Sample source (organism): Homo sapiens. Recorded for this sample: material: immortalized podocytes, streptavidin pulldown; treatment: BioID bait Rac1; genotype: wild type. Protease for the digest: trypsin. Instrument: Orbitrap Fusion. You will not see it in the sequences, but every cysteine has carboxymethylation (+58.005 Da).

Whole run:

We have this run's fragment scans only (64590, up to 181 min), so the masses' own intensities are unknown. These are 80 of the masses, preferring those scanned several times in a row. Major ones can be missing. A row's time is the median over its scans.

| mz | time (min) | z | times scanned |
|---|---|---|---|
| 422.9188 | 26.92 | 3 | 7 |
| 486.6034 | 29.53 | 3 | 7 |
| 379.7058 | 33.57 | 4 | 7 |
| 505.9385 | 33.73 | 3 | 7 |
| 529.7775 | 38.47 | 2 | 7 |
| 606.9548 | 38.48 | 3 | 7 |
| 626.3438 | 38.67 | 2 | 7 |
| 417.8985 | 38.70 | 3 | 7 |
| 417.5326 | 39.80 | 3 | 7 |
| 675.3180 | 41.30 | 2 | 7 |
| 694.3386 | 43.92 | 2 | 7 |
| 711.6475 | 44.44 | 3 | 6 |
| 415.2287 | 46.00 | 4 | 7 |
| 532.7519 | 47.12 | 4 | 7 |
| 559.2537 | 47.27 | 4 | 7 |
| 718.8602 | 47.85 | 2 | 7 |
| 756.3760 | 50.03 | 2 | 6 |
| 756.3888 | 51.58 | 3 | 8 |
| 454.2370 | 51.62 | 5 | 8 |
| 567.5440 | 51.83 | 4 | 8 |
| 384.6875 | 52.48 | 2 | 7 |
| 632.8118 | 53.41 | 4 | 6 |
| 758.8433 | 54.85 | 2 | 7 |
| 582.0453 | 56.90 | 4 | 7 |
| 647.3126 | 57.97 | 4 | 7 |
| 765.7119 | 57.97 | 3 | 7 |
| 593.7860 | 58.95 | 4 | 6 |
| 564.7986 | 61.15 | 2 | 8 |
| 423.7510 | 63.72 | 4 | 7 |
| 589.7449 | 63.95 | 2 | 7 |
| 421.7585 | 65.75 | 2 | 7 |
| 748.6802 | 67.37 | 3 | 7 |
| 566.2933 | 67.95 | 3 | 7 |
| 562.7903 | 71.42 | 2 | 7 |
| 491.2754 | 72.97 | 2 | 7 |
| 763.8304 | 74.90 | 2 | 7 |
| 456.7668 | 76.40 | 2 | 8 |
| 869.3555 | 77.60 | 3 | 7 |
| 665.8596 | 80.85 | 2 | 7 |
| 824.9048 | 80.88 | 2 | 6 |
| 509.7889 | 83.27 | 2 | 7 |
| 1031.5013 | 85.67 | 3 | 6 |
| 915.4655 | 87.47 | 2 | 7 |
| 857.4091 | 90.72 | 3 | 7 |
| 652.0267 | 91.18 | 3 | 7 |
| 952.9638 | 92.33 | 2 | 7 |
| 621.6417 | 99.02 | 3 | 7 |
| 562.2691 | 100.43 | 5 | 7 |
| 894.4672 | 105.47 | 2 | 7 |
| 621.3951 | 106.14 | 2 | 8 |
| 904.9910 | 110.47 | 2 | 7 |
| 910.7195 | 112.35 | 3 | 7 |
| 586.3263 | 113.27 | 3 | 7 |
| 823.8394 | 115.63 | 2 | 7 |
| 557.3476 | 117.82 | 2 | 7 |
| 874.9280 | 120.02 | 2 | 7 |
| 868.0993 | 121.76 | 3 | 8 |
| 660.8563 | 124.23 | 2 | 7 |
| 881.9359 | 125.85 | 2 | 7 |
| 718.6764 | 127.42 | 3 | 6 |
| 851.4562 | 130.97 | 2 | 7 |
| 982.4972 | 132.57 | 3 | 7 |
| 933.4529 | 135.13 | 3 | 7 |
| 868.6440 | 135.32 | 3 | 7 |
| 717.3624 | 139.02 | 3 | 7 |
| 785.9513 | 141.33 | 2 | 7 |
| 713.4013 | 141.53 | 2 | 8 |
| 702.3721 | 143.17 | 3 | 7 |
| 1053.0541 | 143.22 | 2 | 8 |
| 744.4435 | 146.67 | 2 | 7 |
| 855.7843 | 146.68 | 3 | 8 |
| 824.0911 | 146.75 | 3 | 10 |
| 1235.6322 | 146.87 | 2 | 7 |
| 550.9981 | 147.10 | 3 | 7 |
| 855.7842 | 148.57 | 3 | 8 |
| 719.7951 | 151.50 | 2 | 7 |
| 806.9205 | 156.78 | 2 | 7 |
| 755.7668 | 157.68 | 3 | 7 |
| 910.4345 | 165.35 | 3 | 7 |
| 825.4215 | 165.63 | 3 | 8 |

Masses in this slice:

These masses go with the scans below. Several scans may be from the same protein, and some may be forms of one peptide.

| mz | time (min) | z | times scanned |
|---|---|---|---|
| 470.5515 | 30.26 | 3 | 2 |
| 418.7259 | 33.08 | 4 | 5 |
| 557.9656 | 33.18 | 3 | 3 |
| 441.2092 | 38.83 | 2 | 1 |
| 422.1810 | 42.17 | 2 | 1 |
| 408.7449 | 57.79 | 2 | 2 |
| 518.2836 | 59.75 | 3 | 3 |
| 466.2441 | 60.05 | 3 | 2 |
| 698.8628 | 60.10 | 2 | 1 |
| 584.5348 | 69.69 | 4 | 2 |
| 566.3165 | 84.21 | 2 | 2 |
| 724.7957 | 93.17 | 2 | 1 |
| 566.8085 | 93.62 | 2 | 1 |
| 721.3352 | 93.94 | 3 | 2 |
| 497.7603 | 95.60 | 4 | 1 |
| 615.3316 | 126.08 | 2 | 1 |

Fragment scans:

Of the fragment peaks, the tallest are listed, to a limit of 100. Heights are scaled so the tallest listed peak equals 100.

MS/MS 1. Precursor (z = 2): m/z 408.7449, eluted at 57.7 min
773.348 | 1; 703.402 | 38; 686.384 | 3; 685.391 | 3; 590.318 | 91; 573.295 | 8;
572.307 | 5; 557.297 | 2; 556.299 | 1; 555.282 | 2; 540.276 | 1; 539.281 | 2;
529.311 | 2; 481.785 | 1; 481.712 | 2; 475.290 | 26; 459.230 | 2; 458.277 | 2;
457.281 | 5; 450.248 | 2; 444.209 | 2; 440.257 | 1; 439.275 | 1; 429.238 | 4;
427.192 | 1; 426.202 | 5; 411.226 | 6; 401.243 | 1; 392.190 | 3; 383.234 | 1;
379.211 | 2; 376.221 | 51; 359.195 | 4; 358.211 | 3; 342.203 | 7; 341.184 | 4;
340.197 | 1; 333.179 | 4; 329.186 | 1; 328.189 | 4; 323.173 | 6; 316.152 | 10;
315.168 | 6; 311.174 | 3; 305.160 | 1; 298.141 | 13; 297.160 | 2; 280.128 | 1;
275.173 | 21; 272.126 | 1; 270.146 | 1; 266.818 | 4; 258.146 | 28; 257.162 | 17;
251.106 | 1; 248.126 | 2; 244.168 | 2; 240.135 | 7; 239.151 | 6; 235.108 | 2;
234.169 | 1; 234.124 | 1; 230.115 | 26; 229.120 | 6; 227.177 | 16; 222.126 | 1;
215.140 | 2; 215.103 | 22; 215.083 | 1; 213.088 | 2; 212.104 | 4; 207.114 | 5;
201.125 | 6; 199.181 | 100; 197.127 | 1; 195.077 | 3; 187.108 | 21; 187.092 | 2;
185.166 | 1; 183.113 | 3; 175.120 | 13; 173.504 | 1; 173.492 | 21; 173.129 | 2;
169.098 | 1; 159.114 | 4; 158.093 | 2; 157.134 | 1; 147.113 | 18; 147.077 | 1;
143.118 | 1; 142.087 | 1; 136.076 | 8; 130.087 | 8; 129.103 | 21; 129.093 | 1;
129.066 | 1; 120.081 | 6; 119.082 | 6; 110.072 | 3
Matched peaks: 147.113 [y1 +K]; 275.173 [y2 +Q]; 376.221 [y3 +T]; 475.290 [y4 +V]; 590.318 [y5 +D]; 703.402 [y6 +L]; 227.177 [b2 +LL]; 342.203 [b3 +D]; 129.103 [y1-18]; 130.087 [y1-17]; 257.162 [y2-18]; 258.146 [y2-17]; 358.211 [y3-18]; 359.195 [y3-17]; 457.281 [y4-18]; 572.307 [y5-18]; 573.295 [y5-17]; 685.391 [y6-18]; 199.181 [a2]; 173.129 [internal-VT-28]; 183.113 [internal-VT-18]; 187.108 [internal-DV-28]; 201.125 [internal-VT]; 212.104 [internal-TQ-18]; 215.103 [internal-DV]; 229.120 [internal-LD]; 230.115 [internal-TQ]; 298.141 [internal-DVT-18]; 311.174 [internal-VTQ-18]; 316.152 [internal-DVT]; 328.189 [internal-LDV]; 329.186 [internal-VTQ]; 429.238 [internal-LDVT]; 444.209 [internal-DVTQ]
Putative peptide: LLDVTQK - secure, 99%
From: Uveal autoantigen with coiled-coil domains and ankyrin repeats (UACA, Q9BZF9)

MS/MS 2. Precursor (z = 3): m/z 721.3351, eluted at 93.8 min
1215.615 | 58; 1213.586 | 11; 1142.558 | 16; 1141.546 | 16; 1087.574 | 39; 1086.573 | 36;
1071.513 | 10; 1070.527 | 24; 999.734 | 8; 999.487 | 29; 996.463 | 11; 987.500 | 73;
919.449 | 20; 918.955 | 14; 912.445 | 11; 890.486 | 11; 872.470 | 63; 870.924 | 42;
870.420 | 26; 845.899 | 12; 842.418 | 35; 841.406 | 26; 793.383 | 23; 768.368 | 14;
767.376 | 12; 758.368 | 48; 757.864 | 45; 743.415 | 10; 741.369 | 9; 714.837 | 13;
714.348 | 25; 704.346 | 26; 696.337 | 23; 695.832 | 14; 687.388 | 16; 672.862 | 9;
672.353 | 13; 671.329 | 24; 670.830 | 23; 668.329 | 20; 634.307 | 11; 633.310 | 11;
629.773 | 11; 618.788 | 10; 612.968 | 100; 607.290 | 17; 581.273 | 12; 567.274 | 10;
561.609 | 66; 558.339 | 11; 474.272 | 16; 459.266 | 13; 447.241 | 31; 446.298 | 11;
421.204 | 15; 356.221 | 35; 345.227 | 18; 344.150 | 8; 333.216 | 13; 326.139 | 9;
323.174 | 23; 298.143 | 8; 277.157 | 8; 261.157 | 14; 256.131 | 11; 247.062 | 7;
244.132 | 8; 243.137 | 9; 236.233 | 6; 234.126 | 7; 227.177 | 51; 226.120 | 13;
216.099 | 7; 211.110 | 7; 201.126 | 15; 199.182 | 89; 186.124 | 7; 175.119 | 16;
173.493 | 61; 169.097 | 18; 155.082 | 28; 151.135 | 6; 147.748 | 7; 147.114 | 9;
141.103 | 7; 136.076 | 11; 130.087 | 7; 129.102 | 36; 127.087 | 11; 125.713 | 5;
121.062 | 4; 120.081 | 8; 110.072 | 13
Matched peaks: 147.114 [y1 +K]; 261.157 [y2 +N]; 447.241 [y3 +W]; 633.310 [y5 +AD]; 704.346 [y6 +A]; 841.406 [y7 +H]; 421.204 [y7(2+)]; 912.445 [y8 +A]; 999.487 [y9 +S]; 1141.546 [y11 +AA]; 670.830 [y14(2+) +GAA]; 714.348 [y15(2+) +S]; 757.864 [y16(2+) +S]; 793.383 [y17(2+) +A]; 870.420 [y19(2+) +GP]; 918.955 [y20(2+) +P]; 612.968 [y20(3+)]; 326.139 [b3 +[Gln->pyro-Glu]-QDV]; 129.102 [y1-18]; 130.087 [y1-17]; 244.132 [y2-17]; 298.143 [a3]; 110.072 [Imm-H]; 671.329 [y14(2+) M+1]; 758.368 [y16(2+) M+1]; 870.924 [y19(2+) M+1]; 919.449 [y20(2+) M+1]; 1142.558 [y11 M+1]
Putative peptide: [Gln->pyro-Glu]-QDVPGPASSGAAAASAHAADWNK - secure, 99%
From: Uveal autoantigen with coiled-coil domains and ankyrin repeats (UACA, Q9BZF9)

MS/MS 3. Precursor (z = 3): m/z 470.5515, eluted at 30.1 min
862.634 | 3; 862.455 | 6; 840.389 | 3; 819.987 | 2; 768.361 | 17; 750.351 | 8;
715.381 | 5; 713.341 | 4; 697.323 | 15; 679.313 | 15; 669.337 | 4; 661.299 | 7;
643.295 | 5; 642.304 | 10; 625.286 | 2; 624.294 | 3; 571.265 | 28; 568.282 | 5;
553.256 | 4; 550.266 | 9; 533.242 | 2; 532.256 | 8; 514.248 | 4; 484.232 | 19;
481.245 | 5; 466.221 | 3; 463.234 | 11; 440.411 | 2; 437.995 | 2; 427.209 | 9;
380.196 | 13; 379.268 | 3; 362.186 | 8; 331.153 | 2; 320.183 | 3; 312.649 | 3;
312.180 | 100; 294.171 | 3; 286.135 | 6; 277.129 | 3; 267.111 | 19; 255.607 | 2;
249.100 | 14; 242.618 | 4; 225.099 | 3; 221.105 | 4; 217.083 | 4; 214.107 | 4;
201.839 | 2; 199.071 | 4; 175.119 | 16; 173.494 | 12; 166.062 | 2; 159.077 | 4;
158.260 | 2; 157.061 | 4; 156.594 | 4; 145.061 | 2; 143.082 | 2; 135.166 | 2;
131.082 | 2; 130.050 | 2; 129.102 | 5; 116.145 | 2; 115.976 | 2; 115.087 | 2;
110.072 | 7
Matched peaks: 175.119 [y1 +R]; 312.180 [y2 +H]; 156.594 [y2(2+)]; 427.209 [y3 +N[Deamidated]]; 214.107 [y3(2+)]; 484.232 [y4 +G]; 242.618 [y4(2+)]; 571.265 [y5 +S]; 286.135 [y5(2+)]; 642.304 [y6 +A]; 713.341 [y7 +A]; 267.111 [b2 +EH]; 380.196 [b3 +L]; 481.245 [b4 +T]; 568.282 [b5 +S]; 697.323 [b6 +E]; 768.361 [b7 +A]; 294.171 [y2-18]; 466.221 [y4-18]; 553.256 [y5-18]; 277.129 [y5-18(2+)]; 624.294 [y6-18]; 312.649 [y6-18(2+)]; 249.100 [b2-18]; 362.186 [b3-18]; 463.234 [b4-18]; 550.266 [b5-18]; 679.313 [b6-18]; 750.351 [b7-18]; 115.087 [internal-AA-28]; 131.082 [internal-AS-28]; 143.082 [internal-AA]; 145.061 [internal-SG]; 159.077 [internal-AS]; 199.071 [internal-SE-18]; 217.083 [internal-SE]; 110.072 [Imm-H]
Putative peptide: EHLTSEAASGN[Deamidated]HR - secure, 99%
From: Uveal autoantigen with coiled-coil domains and ankyrin repeats (UACA, Q9BZF9)

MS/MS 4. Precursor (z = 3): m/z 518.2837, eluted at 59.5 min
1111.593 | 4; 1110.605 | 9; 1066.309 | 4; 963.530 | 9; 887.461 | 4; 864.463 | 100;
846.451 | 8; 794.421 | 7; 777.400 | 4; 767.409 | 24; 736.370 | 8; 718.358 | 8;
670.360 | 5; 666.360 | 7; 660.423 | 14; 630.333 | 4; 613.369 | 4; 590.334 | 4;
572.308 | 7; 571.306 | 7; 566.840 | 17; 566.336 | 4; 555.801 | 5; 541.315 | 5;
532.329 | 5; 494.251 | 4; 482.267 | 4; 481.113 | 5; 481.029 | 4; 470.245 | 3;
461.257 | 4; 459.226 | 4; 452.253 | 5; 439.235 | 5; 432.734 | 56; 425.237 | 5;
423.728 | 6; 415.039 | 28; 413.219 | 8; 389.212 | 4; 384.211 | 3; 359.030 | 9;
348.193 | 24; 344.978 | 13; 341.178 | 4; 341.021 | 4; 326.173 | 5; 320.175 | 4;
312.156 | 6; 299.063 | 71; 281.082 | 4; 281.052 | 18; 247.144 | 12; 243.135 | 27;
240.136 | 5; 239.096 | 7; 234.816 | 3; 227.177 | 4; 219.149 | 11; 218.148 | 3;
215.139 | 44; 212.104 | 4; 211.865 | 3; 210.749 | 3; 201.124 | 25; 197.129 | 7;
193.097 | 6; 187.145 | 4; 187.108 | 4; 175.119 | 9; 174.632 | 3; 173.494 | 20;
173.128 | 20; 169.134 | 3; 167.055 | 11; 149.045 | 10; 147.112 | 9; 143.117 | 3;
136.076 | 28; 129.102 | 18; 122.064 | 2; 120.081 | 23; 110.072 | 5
Matched peaks: 147.112 [y1 +K]; 413.219 [y3 +HE]; 541.315 [y4 +K]; 670.360 [y5 +E]; 767.409 [y6 +P]; 384.211 [y6(2+)]; 864.463 [y7 +P]; 432.734 [y7(2+)]; 963.530 [y8 +V]; 482.267 [y8(2+)]; 1110.605 [y9 +F]; 555.801 [y9(2+)]; 243.135 [b2 +LE]; 129.102 [y1-18]; 846.451 [y7-18]; 423.728 [y7-18(2+)]; 326.173 [b3-18]; 425.237 [b4-18]; 572.308 [b5-18]; 630.333 [b11-18(2+)]; 215.139 [a2]; 169.134 [internal-VP-28]; 173.128 [internal-TV-28]; 197.129 [internal-VP]; 201.124 [internal-TV]; 219.149 [internal-VF-28]; 247.144 [internal-VF]; 348.193 [internal-TVF]; 452.253 [internal-PPEK]; 718.358 [internal-PPEKHE]; 110.072 [Imm-H]; 120.081 [Imm-F]
Putative peptide: LETVFVPPEKHEK - secure, 99%
From: Uveal autoantigen with coiled-coil domains and ankyrin repeats (UACA, Q9BZF9)

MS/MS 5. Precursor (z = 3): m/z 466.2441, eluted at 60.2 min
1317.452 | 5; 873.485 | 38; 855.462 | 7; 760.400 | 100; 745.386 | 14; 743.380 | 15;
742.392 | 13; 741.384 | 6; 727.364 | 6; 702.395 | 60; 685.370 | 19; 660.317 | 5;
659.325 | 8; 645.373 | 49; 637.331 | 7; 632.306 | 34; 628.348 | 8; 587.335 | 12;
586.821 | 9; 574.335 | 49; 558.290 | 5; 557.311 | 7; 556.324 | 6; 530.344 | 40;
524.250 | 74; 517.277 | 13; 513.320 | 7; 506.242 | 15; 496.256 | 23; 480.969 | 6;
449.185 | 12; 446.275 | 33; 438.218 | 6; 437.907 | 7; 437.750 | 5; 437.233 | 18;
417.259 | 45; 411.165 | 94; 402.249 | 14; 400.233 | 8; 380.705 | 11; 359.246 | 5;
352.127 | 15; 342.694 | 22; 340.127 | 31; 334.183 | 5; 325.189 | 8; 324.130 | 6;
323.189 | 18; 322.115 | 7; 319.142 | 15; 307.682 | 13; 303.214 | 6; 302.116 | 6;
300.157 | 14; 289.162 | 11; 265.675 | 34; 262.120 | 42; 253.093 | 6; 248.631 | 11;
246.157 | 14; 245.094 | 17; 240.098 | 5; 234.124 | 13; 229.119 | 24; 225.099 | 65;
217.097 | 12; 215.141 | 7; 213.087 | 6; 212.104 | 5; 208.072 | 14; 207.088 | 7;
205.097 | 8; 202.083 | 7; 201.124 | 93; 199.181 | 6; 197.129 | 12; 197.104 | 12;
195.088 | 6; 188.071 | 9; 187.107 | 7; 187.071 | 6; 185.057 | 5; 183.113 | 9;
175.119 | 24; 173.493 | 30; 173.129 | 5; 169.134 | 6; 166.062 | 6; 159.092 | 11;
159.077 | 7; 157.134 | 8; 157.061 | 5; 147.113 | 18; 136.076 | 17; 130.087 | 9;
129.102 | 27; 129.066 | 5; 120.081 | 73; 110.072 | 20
Matched peaks: 147.113 [y1 +K]; 303.214 [y2 +R]; 417.259 [y3 +N]; 530.344 [y4 +L]; 265.675 [y4(2+)]; 645.373 [y5 +D]; 323.189 [y5(2+)]; 760.400 [y6 +D]; 380.705 [y6(2+)]; 873.485 [y7 +I]; 586.821 [y10(2+) +DAI]; 437.233 [y11(3+) +H]; 225.099 [b2 +SH]; 340.127 [b3 +D]; 411.165 [b4 +A]; 524.250 [b5 +I]; 637.331 [b6 +I]; 129.102 [y1-18]; 130.087 [y1-17]; 400.233 [y3-17]; 513.320 [y4-17]; 628.348 [y5-17]; 742.392 [y6-18]; 743.380 [y6-17]; 207.088 [b2-18]; 322.115 [b3-18]; 506.242 [b5-18]; 197.104 [a2]; 496.256 [a5]; 159.077 [internal-DA-28]; 187.071 [internal-DA]; 201.124 [internal-ID-28]; 229.119 [internal-ID]; 253.093 [internal-HD]; 300.157 [internal-DAI]; 324.130 [internal-HDA]; 110.072 [Imm-H]
Putative peptide: SHDAIIDDLNRK - secure, 99%
From: Uveal autoantigen with coiled-coil domains and ankyrin repeats (UACA, Q9BZF9)

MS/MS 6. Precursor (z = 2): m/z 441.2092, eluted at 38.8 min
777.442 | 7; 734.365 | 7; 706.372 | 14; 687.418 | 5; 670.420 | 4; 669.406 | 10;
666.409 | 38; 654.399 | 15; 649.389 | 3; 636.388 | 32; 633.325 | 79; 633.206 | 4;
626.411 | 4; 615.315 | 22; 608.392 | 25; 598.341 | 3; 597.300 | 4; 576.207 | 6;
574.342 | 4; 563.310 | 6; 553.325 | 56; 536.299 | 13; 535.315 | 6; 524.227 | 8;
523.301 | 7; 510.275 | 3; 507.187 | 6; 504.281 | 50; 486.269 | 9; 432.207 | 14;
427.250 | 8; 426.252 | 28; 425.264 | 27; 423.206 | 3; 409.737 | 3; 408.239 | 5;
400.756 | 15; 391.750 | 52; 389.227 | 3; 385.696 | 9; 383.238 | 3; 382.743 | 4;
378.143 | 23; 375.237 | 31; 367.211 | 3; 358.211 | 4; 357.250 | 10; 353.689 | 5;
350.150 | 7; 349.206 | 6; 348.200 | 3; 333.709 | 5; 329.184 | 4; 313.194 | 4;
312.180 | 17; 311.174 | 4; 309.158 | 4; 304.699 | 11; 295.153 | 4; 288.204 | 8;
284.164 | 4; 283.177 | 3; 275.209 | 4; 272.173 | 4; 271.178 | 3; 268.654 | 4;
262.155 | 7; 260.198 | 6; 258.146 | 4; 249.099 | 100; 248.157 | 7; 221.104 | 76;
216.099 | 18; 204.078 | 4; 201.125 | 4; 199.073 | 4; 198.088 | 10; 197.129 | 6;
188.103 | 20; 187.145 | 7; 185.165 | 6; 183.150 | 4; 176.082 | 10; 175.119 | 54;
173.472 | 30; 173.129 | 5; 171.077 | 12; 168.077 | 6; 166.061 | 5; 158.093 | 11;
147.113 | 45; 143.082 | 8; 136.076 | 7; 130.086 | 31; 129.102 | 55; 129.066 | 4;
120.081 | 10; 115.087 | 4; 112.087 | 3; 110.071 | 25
Matched peaks: 175.119 [y1 +R]; 288.204 [y2 +L]; 375.237 [y3 +S]; 504.281 [y4 +E]; 633.325 [y5 +E]; 385.696 [y6(2+) +H]; 249.099 [b2 +[Gln->pyro-Glu]-QH]; 378.143 [b3 +E]; 507.187 [b4 +E]; 158.093 [y1-17]; 271.178 [y2-17]; 358.211 [y3-17]; 486.269 [y4-18]; 615.315 [y5-18]; 576.207 [b5-18]; 221.104 [a2]; 350.150 [a3]; 432.207 [prec-18(2+)]; 110.071 [Imm-H]; 112.087 [Imm-R-17]
Putative peptide: [Gln->pyro-Glu]-QHEESLR - uncertain, 50%; else [Gln->pyro-Glu]-QHEESIR - uncertain, 50%
The sequence fits with Ile and with Leu.
From: Uveal autoantigen with coiled-coil domains and ankyrin repeats (UACA, Q9BZF9) (or a close relative)
Further peaks fit a co-eluting peptide: NTLQLHR, charge 2, m/z 441.25; its peaks: 216.099 [b2]; 312.180 [y2]; 329.184 [b3]; 425.264 [y3]; 553.325 [y4]; 666.409 [y5]

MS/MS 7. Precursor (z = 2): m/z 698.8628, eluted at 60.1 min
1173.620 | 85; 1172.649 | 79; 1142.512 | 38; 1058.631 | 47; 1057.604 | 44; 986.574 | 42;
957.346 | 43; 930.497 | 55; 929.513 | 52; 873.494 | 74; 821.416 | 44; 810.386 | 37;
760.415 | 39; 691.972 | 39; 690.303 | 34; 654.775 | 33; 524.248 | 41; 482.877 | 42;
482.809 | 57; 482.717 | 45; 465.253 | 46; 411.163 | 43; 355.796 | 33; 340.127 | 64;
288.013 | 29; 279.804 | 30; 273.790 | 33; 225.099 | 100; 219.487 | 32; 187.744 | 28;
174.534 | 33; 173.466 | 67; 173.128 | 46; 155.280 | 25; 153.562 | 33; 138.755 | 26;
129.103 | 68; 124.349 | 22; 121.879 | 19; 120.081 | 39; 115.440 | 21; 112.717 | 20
Same neutral mass as scan 5, at another charge and at about the same time. Recurring here: that scan's b2, b3, b4, b5 and y7.
Matched peaks: 873.494 [y7]; 986.574 [y8 +I]; 1057.604 [y9 +A]; 1172.649 [y10 +D]; 225.099 [b2 +SH]; 340.127 [b3 +D]; 411.163 [b4 +A]; 524.248 [b5 +I]; 129.103 [y1-18]
Putative peptide: SHDAIIDDLNRK - probable, 90%
From: Uveal autoantigen with coiled-coil domains and ankyrin repeats (UACA, Q9BZF9)

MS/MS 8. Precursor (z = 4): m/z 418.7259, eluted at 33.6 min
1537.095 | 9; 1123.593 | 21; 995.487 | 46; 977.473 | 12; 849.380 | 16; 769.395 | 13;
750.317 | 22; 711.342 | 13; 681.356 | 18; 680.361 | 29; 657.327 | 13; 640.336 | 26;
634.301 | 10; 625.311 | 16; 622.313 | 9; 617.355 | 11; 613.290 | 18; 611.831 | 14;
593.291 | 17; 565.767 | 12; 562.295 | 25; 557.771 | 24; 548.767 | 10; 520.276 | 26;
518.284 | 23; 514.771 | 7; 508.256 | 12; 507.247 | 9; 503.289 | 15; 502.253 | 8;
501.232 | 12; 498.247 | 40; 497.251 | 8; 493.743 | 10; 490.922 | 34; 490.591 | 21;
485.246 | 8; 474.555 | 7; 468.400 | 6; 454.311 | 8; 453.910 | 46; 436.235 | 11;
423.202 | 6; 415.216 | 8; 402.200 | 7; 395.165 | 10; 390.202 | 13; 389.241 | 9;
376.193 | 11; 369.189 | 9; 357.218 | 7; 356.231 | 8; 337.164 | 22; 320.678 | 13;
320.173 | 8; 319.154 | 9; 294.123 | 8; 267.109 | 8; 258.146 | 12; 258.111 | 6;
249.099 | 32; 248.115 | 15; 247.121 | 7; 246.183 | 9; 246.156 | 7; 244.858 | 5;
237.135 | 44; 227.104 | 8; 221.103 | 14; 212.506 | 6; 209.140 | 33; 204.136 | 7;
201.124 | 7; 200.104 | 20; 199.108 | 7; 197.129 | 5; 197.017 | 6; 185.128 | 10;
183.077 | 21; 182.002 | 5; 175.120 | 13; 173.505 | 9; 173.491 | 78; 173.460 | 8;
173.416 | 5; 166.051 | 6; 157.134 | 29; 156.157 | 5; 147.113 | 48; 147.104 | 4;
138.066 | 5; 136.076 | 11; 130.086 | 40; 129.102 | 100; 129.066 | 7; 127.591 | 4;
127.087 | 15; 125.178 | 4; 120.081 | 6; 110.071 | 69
Matched peaks: 147.113 [y1 +K]; 246.183 [y2 +V]; 503.289 [y4 +EQ]; 320.678 [y5(2+) +H]; 769.395 [y6 +E]; 995.487 [y8 +PE]; 498.247 [y8(2+)]; 1123.593 [y9 +K]; 562.295 [y9(2+)]; 611.831 [y10(2+) +V]; 680.361 [y11(2+) +H]; 453.910 [y11(3+)]; 520.276 [y13(3+) +AQ]; 185.128 [b2 +LA]; 129.102 [y1-18]; 130.086 [y1-17]; 356.231 [y3-18]; 357.218 [y3-17]; 376.193 [y6-18(2+)]; 977.473 [y8-18]; 157.134 [a2]; 337.164 [internal-AQH]; 436.235 [internal-AQHV]; 750.317 [internal-PEEHEQ]; 110.071 [Imm-H]
Putative peptide: LAQHVKPEEHEQVK - secure, 99%
From: Uveal autoantigen with coiled-coil domains and ankyrin repeats (UACA, Q9BZF9)

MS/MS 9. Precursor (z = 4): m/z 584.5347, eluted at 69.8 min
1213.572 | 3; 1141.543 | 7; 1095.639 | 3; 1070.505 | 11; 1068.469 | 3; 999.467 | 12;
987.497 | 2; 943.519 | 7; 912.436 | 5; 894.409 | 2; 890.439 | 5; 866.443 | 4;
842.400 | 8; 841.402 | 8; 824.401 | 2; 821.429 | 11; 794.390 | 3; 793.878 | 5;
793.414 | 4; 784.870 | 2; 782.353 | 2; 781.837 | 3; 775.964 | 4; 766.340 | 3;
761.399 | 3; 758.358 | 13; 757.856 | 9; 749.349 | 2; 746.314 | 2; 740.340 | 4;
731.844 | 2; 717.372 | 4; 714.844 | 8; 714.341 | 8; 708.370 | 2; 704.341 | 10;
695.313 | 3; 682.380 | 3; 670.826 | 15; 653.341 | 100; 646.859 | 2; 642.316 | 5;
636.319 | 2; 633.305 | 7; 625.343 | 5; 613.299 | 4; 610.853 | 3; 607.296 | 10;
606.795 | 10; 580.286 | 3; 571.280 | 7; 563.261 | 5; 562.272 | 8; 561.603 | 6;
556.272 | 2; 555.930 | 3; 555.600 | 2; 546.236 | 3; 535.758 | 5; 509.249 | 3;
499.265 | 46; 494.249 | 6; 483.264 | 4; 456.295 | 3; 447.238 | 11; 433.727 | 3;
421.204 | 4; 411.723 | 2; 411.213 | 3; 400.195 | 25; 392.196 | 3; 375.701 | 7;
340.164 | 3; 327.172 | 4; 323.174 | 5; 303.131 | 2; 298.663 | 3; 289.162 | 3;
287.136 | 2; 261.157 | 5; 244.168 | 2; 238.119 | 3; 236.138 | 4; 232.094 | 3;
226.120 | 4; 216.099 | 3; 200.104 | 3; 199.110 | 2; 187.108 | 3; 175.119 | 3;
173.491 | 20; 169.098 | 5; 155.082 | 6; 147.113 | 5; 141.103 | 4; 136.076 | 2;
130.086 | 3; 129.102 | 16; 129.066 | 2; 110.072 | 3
Compared with scan 2, the neutral mass is about 173.13 Da heavier. Shared peaks include that scan's y7, y7(2+), y8, y9, y11, y14(2+), y15(2+) and y16(2+). Moved by the same mass: that scan's b3 to 499.265 (b4 here).
Matched peaks: 147.113 [y1 +K]; 261.157 [y2 +N]; 447.238 [y3 +W]; 562.272 [y4 +D]; 633.305 [y5 +A]; 704.341 [y6 +A]; 841.402 [y7 +H]; 421.204 [y7(2+)]; 912.436 [y8 +A]; 999.467 [y9 +S]; 1070.505 [y10 +A]; 535.758 [y10(2+)]; 1141.543 [y11 +A]; 571.280 [y11(2+)]; 606.795 [y12(2+) +A]; 642.316 [y13(2+) +A]; 670.826 [y14(2+) +G]; 714.341 [y15(2+) +S]; 757.856 [y16(2+) +S]; 561.603 [y18(3+) +PA]; 400.195 [b3 +RQD]; 499.265 [b4 +V]; 298.663 [b5(2+) +P]; 653.341 [b6 +G]; 327.172 [b6(2+)]; 375.701 [b7(2+) +P]; 821.429 [b8 +A]; 129.102 [y1-18]; 130.086 [y1-17]; 749.349 [y16-17(2+)]; 784.870 [y17-17(2+)]; 636.319 [b6-17]; 625.343 [a6]; 580.286 [prec-17(4+)]; 129.066 [internal-GA]; 141.103 [internal-PA-28]; 155.082 [internal-PG]; 169.098 [internal-PA]; 200.104 [internal-GAA]; 216.099 [internal-SGA]; 226.120 [internal-GPA]; 232.094 [internal-SSG]; 287.136 [internal-SGAA]; 303.131 [internal-ASSG]; 323.174 [internal-PGPA]; 110.072 [Imm-H]; 607.296 [y12(2+) M+1]; 714.844 [y15(2+) M+1]; 758.358 [y16(2+) M+1]; 842.400 [y7 M+1]
Putative peptide: RQDVPGPASSGAAAASAHAADWNK - secure, 99%
From: Uveal autoantigen with coiled-coil domains and ankyrin repeats (UACA, Q9BZF9)

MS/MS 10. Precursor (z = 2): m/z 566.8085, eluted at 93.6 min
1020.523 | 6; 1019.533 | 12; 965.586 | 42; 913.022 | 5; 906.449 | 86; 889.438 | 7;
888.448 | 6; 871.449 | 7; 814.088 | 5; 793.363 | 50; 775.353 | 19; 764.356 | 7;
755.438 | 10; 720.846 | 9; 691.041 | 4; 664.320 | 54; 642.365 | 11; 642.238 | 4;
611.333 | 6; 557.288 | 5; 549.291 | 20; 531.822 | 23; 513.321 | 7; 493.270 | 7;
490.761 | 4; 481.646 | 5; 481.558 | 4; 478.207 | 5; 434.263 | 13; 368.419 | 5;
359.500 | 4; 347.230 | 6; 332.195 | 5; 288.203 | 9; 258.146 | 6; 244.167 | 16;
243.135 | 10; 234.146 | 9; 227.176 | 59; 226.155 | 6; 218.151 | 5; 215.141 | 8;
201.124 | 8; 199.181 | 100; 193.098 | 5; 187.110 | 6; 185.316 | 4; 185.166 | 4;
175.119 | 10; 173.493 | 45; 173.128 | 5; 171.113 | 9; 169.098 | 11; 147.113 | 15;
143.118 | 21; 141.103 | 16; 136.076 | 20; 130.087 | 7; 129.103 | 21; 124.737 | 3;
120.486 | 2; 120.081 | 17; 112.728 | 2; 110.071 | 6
Matched peaks: 147.113 [y1 +K]; 234.146 [y2 +S]; 347.230 [y3 +L]; 434.263 [y4 +S]; 549.291 [y5 +D]; 664.320 [y6 +N[Deamidated]]; 793.363 [y7 +E]; 906.449 [y8 +L]; 1019.533 [y9 +L]; 227.176 [b2 +LL]; 129.103 [y1-18]; 130.087 [y1-17]; 775.353 [y7-18]; 199.181 [a2]; 173.128 [internal-SL-28]; 201.124 [internal-SL]; 215.141 [internal-LE-28]; 243.135 [internal-LE]
Putative peptide: LLLEN[Deamidated]DSLSK - secure, 99%
From: Uveal autoantigen with coiled-coil domains and ankyrin repeats (UACA, Q9BZF9)

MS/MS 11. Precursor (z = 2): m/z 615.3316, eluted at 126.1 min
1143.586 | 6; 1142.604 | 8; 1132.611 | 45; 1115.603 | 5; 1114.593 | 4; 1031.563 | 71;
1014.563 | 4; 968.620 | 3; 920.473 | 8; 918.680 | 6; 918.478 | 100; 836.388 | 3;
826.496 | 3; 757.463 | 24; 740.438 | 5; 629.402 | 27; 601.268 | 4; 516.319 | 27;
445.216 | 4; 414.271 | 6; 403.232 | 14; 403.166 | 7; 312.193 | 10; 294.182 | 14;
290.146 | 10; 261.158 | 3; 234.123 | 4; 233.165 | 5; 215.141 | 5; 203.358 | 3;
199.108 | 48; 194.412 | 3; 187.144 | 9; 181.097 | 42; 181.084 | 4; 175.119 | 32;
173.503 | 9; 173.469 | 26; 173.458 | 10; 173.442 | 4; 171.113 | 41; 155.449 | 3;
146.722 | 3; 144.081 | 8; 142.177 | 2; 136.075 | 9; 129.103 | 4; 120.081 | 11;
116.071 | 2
Matched peaks: 175.119 [y1 +R]; 290.146 [y2 +D]; 403.232 [y3 +I]; 516.319 [y4 +L]; 629.402 [y5 +L]; 757.463 [y6 +Q]; 918.478 [y7 +C]; 1031.563 [y8 +I]; 1132.611 [y9 +T]; 199.108 [b2 +PT]; 312.193 [b3 +I]; 601.268 [b5 +CQ]; 740.438 [y6-17]; 1114.593 [y9-18]; 181.097 [b2-18]; 294.182 [b3-18]; 171.113 [a2]; 187.144 [internal-TI-28]; 215.141 [internal-TI]; 403.166 [internal-ICQ]; 1115.603 [y9-18 M+1]
Putative peptide: PTICQLLIDR - secure, 99%
From: Uveal autoantigen with coiled-coil domains and ankyrin repeats (UACA, Q9BZF9)

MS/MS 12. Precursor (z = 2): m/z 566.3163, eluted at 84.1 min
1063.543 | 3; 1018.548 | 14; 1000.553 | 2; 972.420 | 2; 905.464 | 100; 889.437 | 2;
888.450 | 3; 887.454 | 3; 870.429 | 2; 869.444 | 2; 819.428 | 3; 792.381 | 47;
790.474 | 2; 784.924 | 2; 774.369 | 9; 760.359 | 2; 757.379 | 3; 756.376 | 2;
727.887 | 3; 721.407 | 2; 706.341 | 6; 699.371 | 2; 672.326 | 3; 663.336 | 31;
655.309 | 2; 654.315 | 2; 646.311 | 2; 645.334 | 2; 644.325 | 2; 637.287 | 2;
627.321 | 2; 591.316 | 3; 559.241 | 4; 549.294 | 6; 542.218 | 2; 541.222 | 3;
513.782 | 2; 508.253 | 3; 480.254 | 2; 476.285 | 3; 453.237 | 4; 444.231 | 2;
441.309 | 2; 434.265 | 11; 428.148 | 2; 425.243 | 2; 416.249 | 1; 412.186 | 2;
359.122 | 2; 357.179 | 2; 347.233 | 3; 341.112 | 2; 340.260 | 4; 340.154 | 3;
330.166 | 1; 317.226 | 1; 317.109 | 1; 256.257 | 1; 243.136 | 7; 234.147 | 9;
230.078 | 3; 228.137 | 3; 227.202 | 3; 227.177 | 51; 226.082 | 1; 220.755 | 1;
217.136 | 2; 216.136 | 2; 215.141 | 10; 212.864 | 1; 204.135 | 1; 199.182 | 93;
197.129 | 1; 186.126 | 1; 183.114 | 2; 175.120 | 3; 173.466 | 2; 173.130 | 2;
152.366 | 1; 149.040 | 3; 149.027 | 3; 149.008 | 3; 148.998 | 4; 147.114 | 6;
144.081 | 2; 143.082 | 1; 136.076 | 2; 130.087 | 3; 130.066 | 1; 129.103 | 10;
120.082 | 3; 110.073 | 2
Relative to scan 10, this peptide measures about 0.98 Da lighter. Recurring here: scan 10's b2, y1, y2, y3, y4 and y5. Shifted by that mass: that scan's y6 to 663.336, y7 to 792.381, y8 to 905.464, y9 to 1018.548.
Matched peaks: 147.114 [y1 +K]; 234.147 [y2 +S]; 347.233 [y3 +L]; 434.265 [y4 +S]; 549.294 [y5 +D]; 663.336 [y6 +N]; 792.381 [y7 +E]; 905.464 [y8 +L]; 453.237 [y8(2+)]; 1018.548 [y9 +L]; 227.177 [b2 +LL]; 340.260 [b3 +L]; 129.103 [y1-18]; 130.087 [y1-17]; 216.136 [y2-18]; 646.311 [y6-17]; 774.369 [y7-18]; 887.454 [y8-18]; 444.231 [y8-18(2+)]; 199.182 [a2]; 215.141 [internal-LE-28]; 230.078 [internal-ND]; 243.136 [internal-LE]; 317.109 [internal-NDS]; 341.112 [internal-END-18]; 357.179 [internal-LEN]; 359.122 [internal-END]; 888.450 [y8-18 M+1]
Putative peptide: LLLENDSLSK - secure, 99%
From: Uveal autoantigen with coiled-coil domains and ankyrin repeats (UACA, Q9BZF9)

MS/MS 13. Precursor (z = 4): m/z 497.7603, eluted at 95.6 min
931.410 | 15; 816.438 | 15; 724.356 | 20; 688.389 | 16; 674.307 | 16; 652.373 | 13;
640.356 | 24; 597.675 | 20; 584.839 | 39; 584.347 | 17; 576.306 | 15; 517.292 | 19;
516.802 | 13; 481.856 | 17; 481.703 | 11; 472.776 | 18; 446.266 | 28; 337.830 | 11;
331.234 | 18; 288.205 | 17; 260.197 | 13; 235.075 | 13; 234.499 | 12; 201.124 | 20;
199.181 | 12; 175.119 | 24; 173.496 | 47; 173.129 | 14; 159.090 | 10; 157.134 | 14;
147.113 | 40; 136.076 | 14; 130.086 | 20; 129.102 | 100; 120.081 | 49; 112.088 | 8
Matched peaks: 147.113 [y1 +K]; 260.197 [y2 +L]; 331.234 [y3 +A]; 446.266 [y4 +D]; 688.389 [y6 +LE]; 816.438 [y7 +Q]; 472.776 [y8(2+) +K]; 674.307 [b6]; 931.410 [b8 +EQ]; 129.102 [y1-18]; 130.086 [y1-17]; 584.347 [y10-18(2+)]; 584.839 [y10-17(2+)]
Putative peptide: VKEDSDEQIKQLEDALK - secure, 99%
From: Uveal autoantigen with coiled-coil domains and ankyrin repeats (UACA, Q9BZF9)

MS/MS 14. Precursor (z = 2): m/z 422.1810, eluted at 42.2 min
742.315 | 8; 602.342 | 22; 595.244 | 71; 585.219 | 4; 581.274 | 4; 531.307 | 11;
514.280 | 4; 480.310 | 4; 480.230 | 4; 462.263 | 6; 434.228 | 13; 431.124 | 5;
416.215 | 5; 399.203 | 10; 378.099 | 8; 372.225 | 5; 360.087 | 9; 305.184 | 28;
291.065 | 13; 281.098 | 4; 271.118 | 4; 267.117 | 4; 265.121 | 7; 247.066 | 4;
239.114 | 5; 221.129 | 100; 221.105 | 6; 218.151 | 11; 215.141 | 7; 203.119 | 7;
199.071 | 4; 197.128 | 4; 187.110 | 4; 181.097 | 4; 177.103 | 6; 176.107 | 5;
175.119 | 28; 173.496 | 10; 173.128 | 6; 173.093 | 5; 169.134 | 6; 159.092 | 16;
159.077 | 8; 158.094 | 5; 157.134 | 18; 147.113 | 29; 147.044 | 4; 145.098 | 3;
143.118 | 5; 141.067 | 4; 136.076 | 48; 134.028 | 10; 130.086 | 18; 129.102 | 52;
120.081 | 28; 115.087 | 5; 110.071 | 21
Matched peaks: 147.113 [y1 +K]; 218.151 [y2 +A]; 305.184 [y3 +S]; 434.228 [y4 +E]; 595.244 [y5 +C]; 742.315 [y6 +F]; 129.102 [y1-18]; 130.086 [y1-17]; 416.215 [y4-18]; 221.129 [a2]; 141.067 [internal-SA-18]; 159.077 [internal-SA]; 291.065 [internal-CE]; 360.087 [internal-CES-18]; 378.099 [internal-CES]; 120.081 [Imm-F]
Putative peptide: TFCESAK - secure, 99%
From: Uveal autoantigen with coiled-coil domains and ankyrin repeats (UACA, Q9BZF9)

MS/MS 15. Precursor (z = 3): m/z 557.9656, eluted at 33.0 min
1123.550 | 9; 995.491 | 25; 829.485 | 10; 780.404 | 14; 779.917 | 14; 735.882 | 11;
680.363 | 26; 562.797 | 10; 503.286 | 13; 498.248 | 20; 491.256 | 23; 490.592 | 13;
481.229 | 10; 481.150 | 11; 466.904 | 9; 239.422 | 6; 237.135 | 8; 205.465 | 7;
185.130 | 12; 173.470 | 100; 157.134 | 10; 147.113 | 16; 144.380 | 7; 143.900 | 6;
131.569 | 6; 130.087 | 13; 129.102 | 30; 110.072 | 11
The same neutral mass as scan 8, in a different charge state. Shared peaks include scan 8's b2, y1, y4, y8, y8(2+) and y11(2+).
Matched peaks: 147.113 [y1 +K]; 503.286 [y4 +EQV]; 995.491 [y8]; 498.248 [y8(2+)]; 680.363 [y11(2+) +HVK]; 779.917 [y13(2+) +AQ]; 185.130 [b2 +LA]; 129.102 [y1-18]; 130.087 [y1-17]; 735.882 [y12-17(2+)]; 157.134 [a2]; 110.072 [Imm-H]
Putative peptide: LAQHVKPEEHEQVK - probable, 90%
From: Uveal autoantigen with coiled-coil domains and ankyrin repeats (UACA, Q9BZF9)

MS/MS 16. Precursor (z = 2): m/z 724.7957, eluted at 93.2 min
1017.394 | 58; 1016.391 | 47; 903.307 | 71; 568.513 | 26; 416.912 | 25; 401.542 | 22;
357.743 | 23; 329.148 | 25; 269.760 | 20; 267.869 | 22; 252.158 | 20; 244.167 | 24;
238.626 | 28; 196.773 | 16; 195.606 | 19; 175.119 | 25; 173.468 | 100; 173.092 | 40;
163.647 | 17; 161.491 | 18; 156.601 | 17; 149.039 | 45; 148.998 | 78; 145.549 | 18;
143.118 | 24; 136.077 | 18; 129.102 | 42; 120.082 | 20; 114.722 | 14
Matched peaks: 175.119 [y1 +R]; 903.307 [y7]; 1016.391 [y8 +L]; 173.092 [b2 +TA]; 136.077 [Imm-Y]; 1017.394 [y8 M+1]
Putative peptide: TALM[Oxidation]LGCEYGCR - probable, 90%
From: Uveal autoantigen with coiled-coil domains and ankyrin repeats (UACA, Q9BZF9)

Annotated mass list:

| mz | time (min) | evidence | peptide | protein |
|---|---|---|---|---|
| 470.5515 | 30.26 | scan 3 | EHLTSEAASGN[Deamidated]HR | UACA |
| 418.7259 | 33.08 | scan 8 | LAQHVKPEEHEQVK | UACA |
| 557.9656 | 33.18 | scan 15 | LAQHVKPEEHEQVK | UACA |
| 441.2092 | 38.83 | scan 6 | [Gln->pyro-Glu]-QHEESLR (I or L uncertain) | UACA (or a close relative) |
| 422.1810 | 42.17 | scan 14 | TFCESAK | UACA |
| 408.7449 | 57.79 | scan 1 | LLDVTQK | UACA |
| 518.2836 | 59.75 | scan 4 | LETVFVPPEKHEK | UACA |
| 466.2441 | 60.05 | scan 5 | SHDAIIDDLNRK | UACA |
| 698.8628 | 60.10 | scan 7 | SHDAIIDDLNRK | UACA |
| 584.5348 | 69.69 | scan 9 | RQDVPGPASSGAAAASAHAADWNK | UACA |
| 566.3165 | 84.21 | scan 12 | LLLENDSLSK | UACA |
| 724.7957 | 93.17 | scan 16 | TALM[Oxidation]LGCEYGCR | UACA |
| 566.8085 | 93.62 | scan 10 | LLLEN[Deamidated]DSLSK | UACA |
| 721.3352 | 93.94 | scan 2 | [Gln->pyro-Glu]-QDVPGPASSGAAAASAHAADWNK | UACA |
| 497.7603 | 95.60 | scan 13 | VKEDSDEQIKQLEDALK | UACA |
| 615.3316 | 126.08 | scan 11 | PTICQLLIDR | UACA |

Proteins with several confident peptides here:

- Scans 1, 2, 3, 4, 5, 6, 7, 8, 9, 10, 11, 12, 13, 14, 15 and 16: 13 peptides of Uveal autoantigen with coiled-coil domains and ankyrin repeats (UACA, Q9BZF9). These scans cover residues 10-33, 180-189, 202-213, 358-364, 451-457, 484-500, 525-537, 678-691, 756-774, 785-794 and 799-811 of its 1416 residues. 1 of the peptides could also come from a close relative.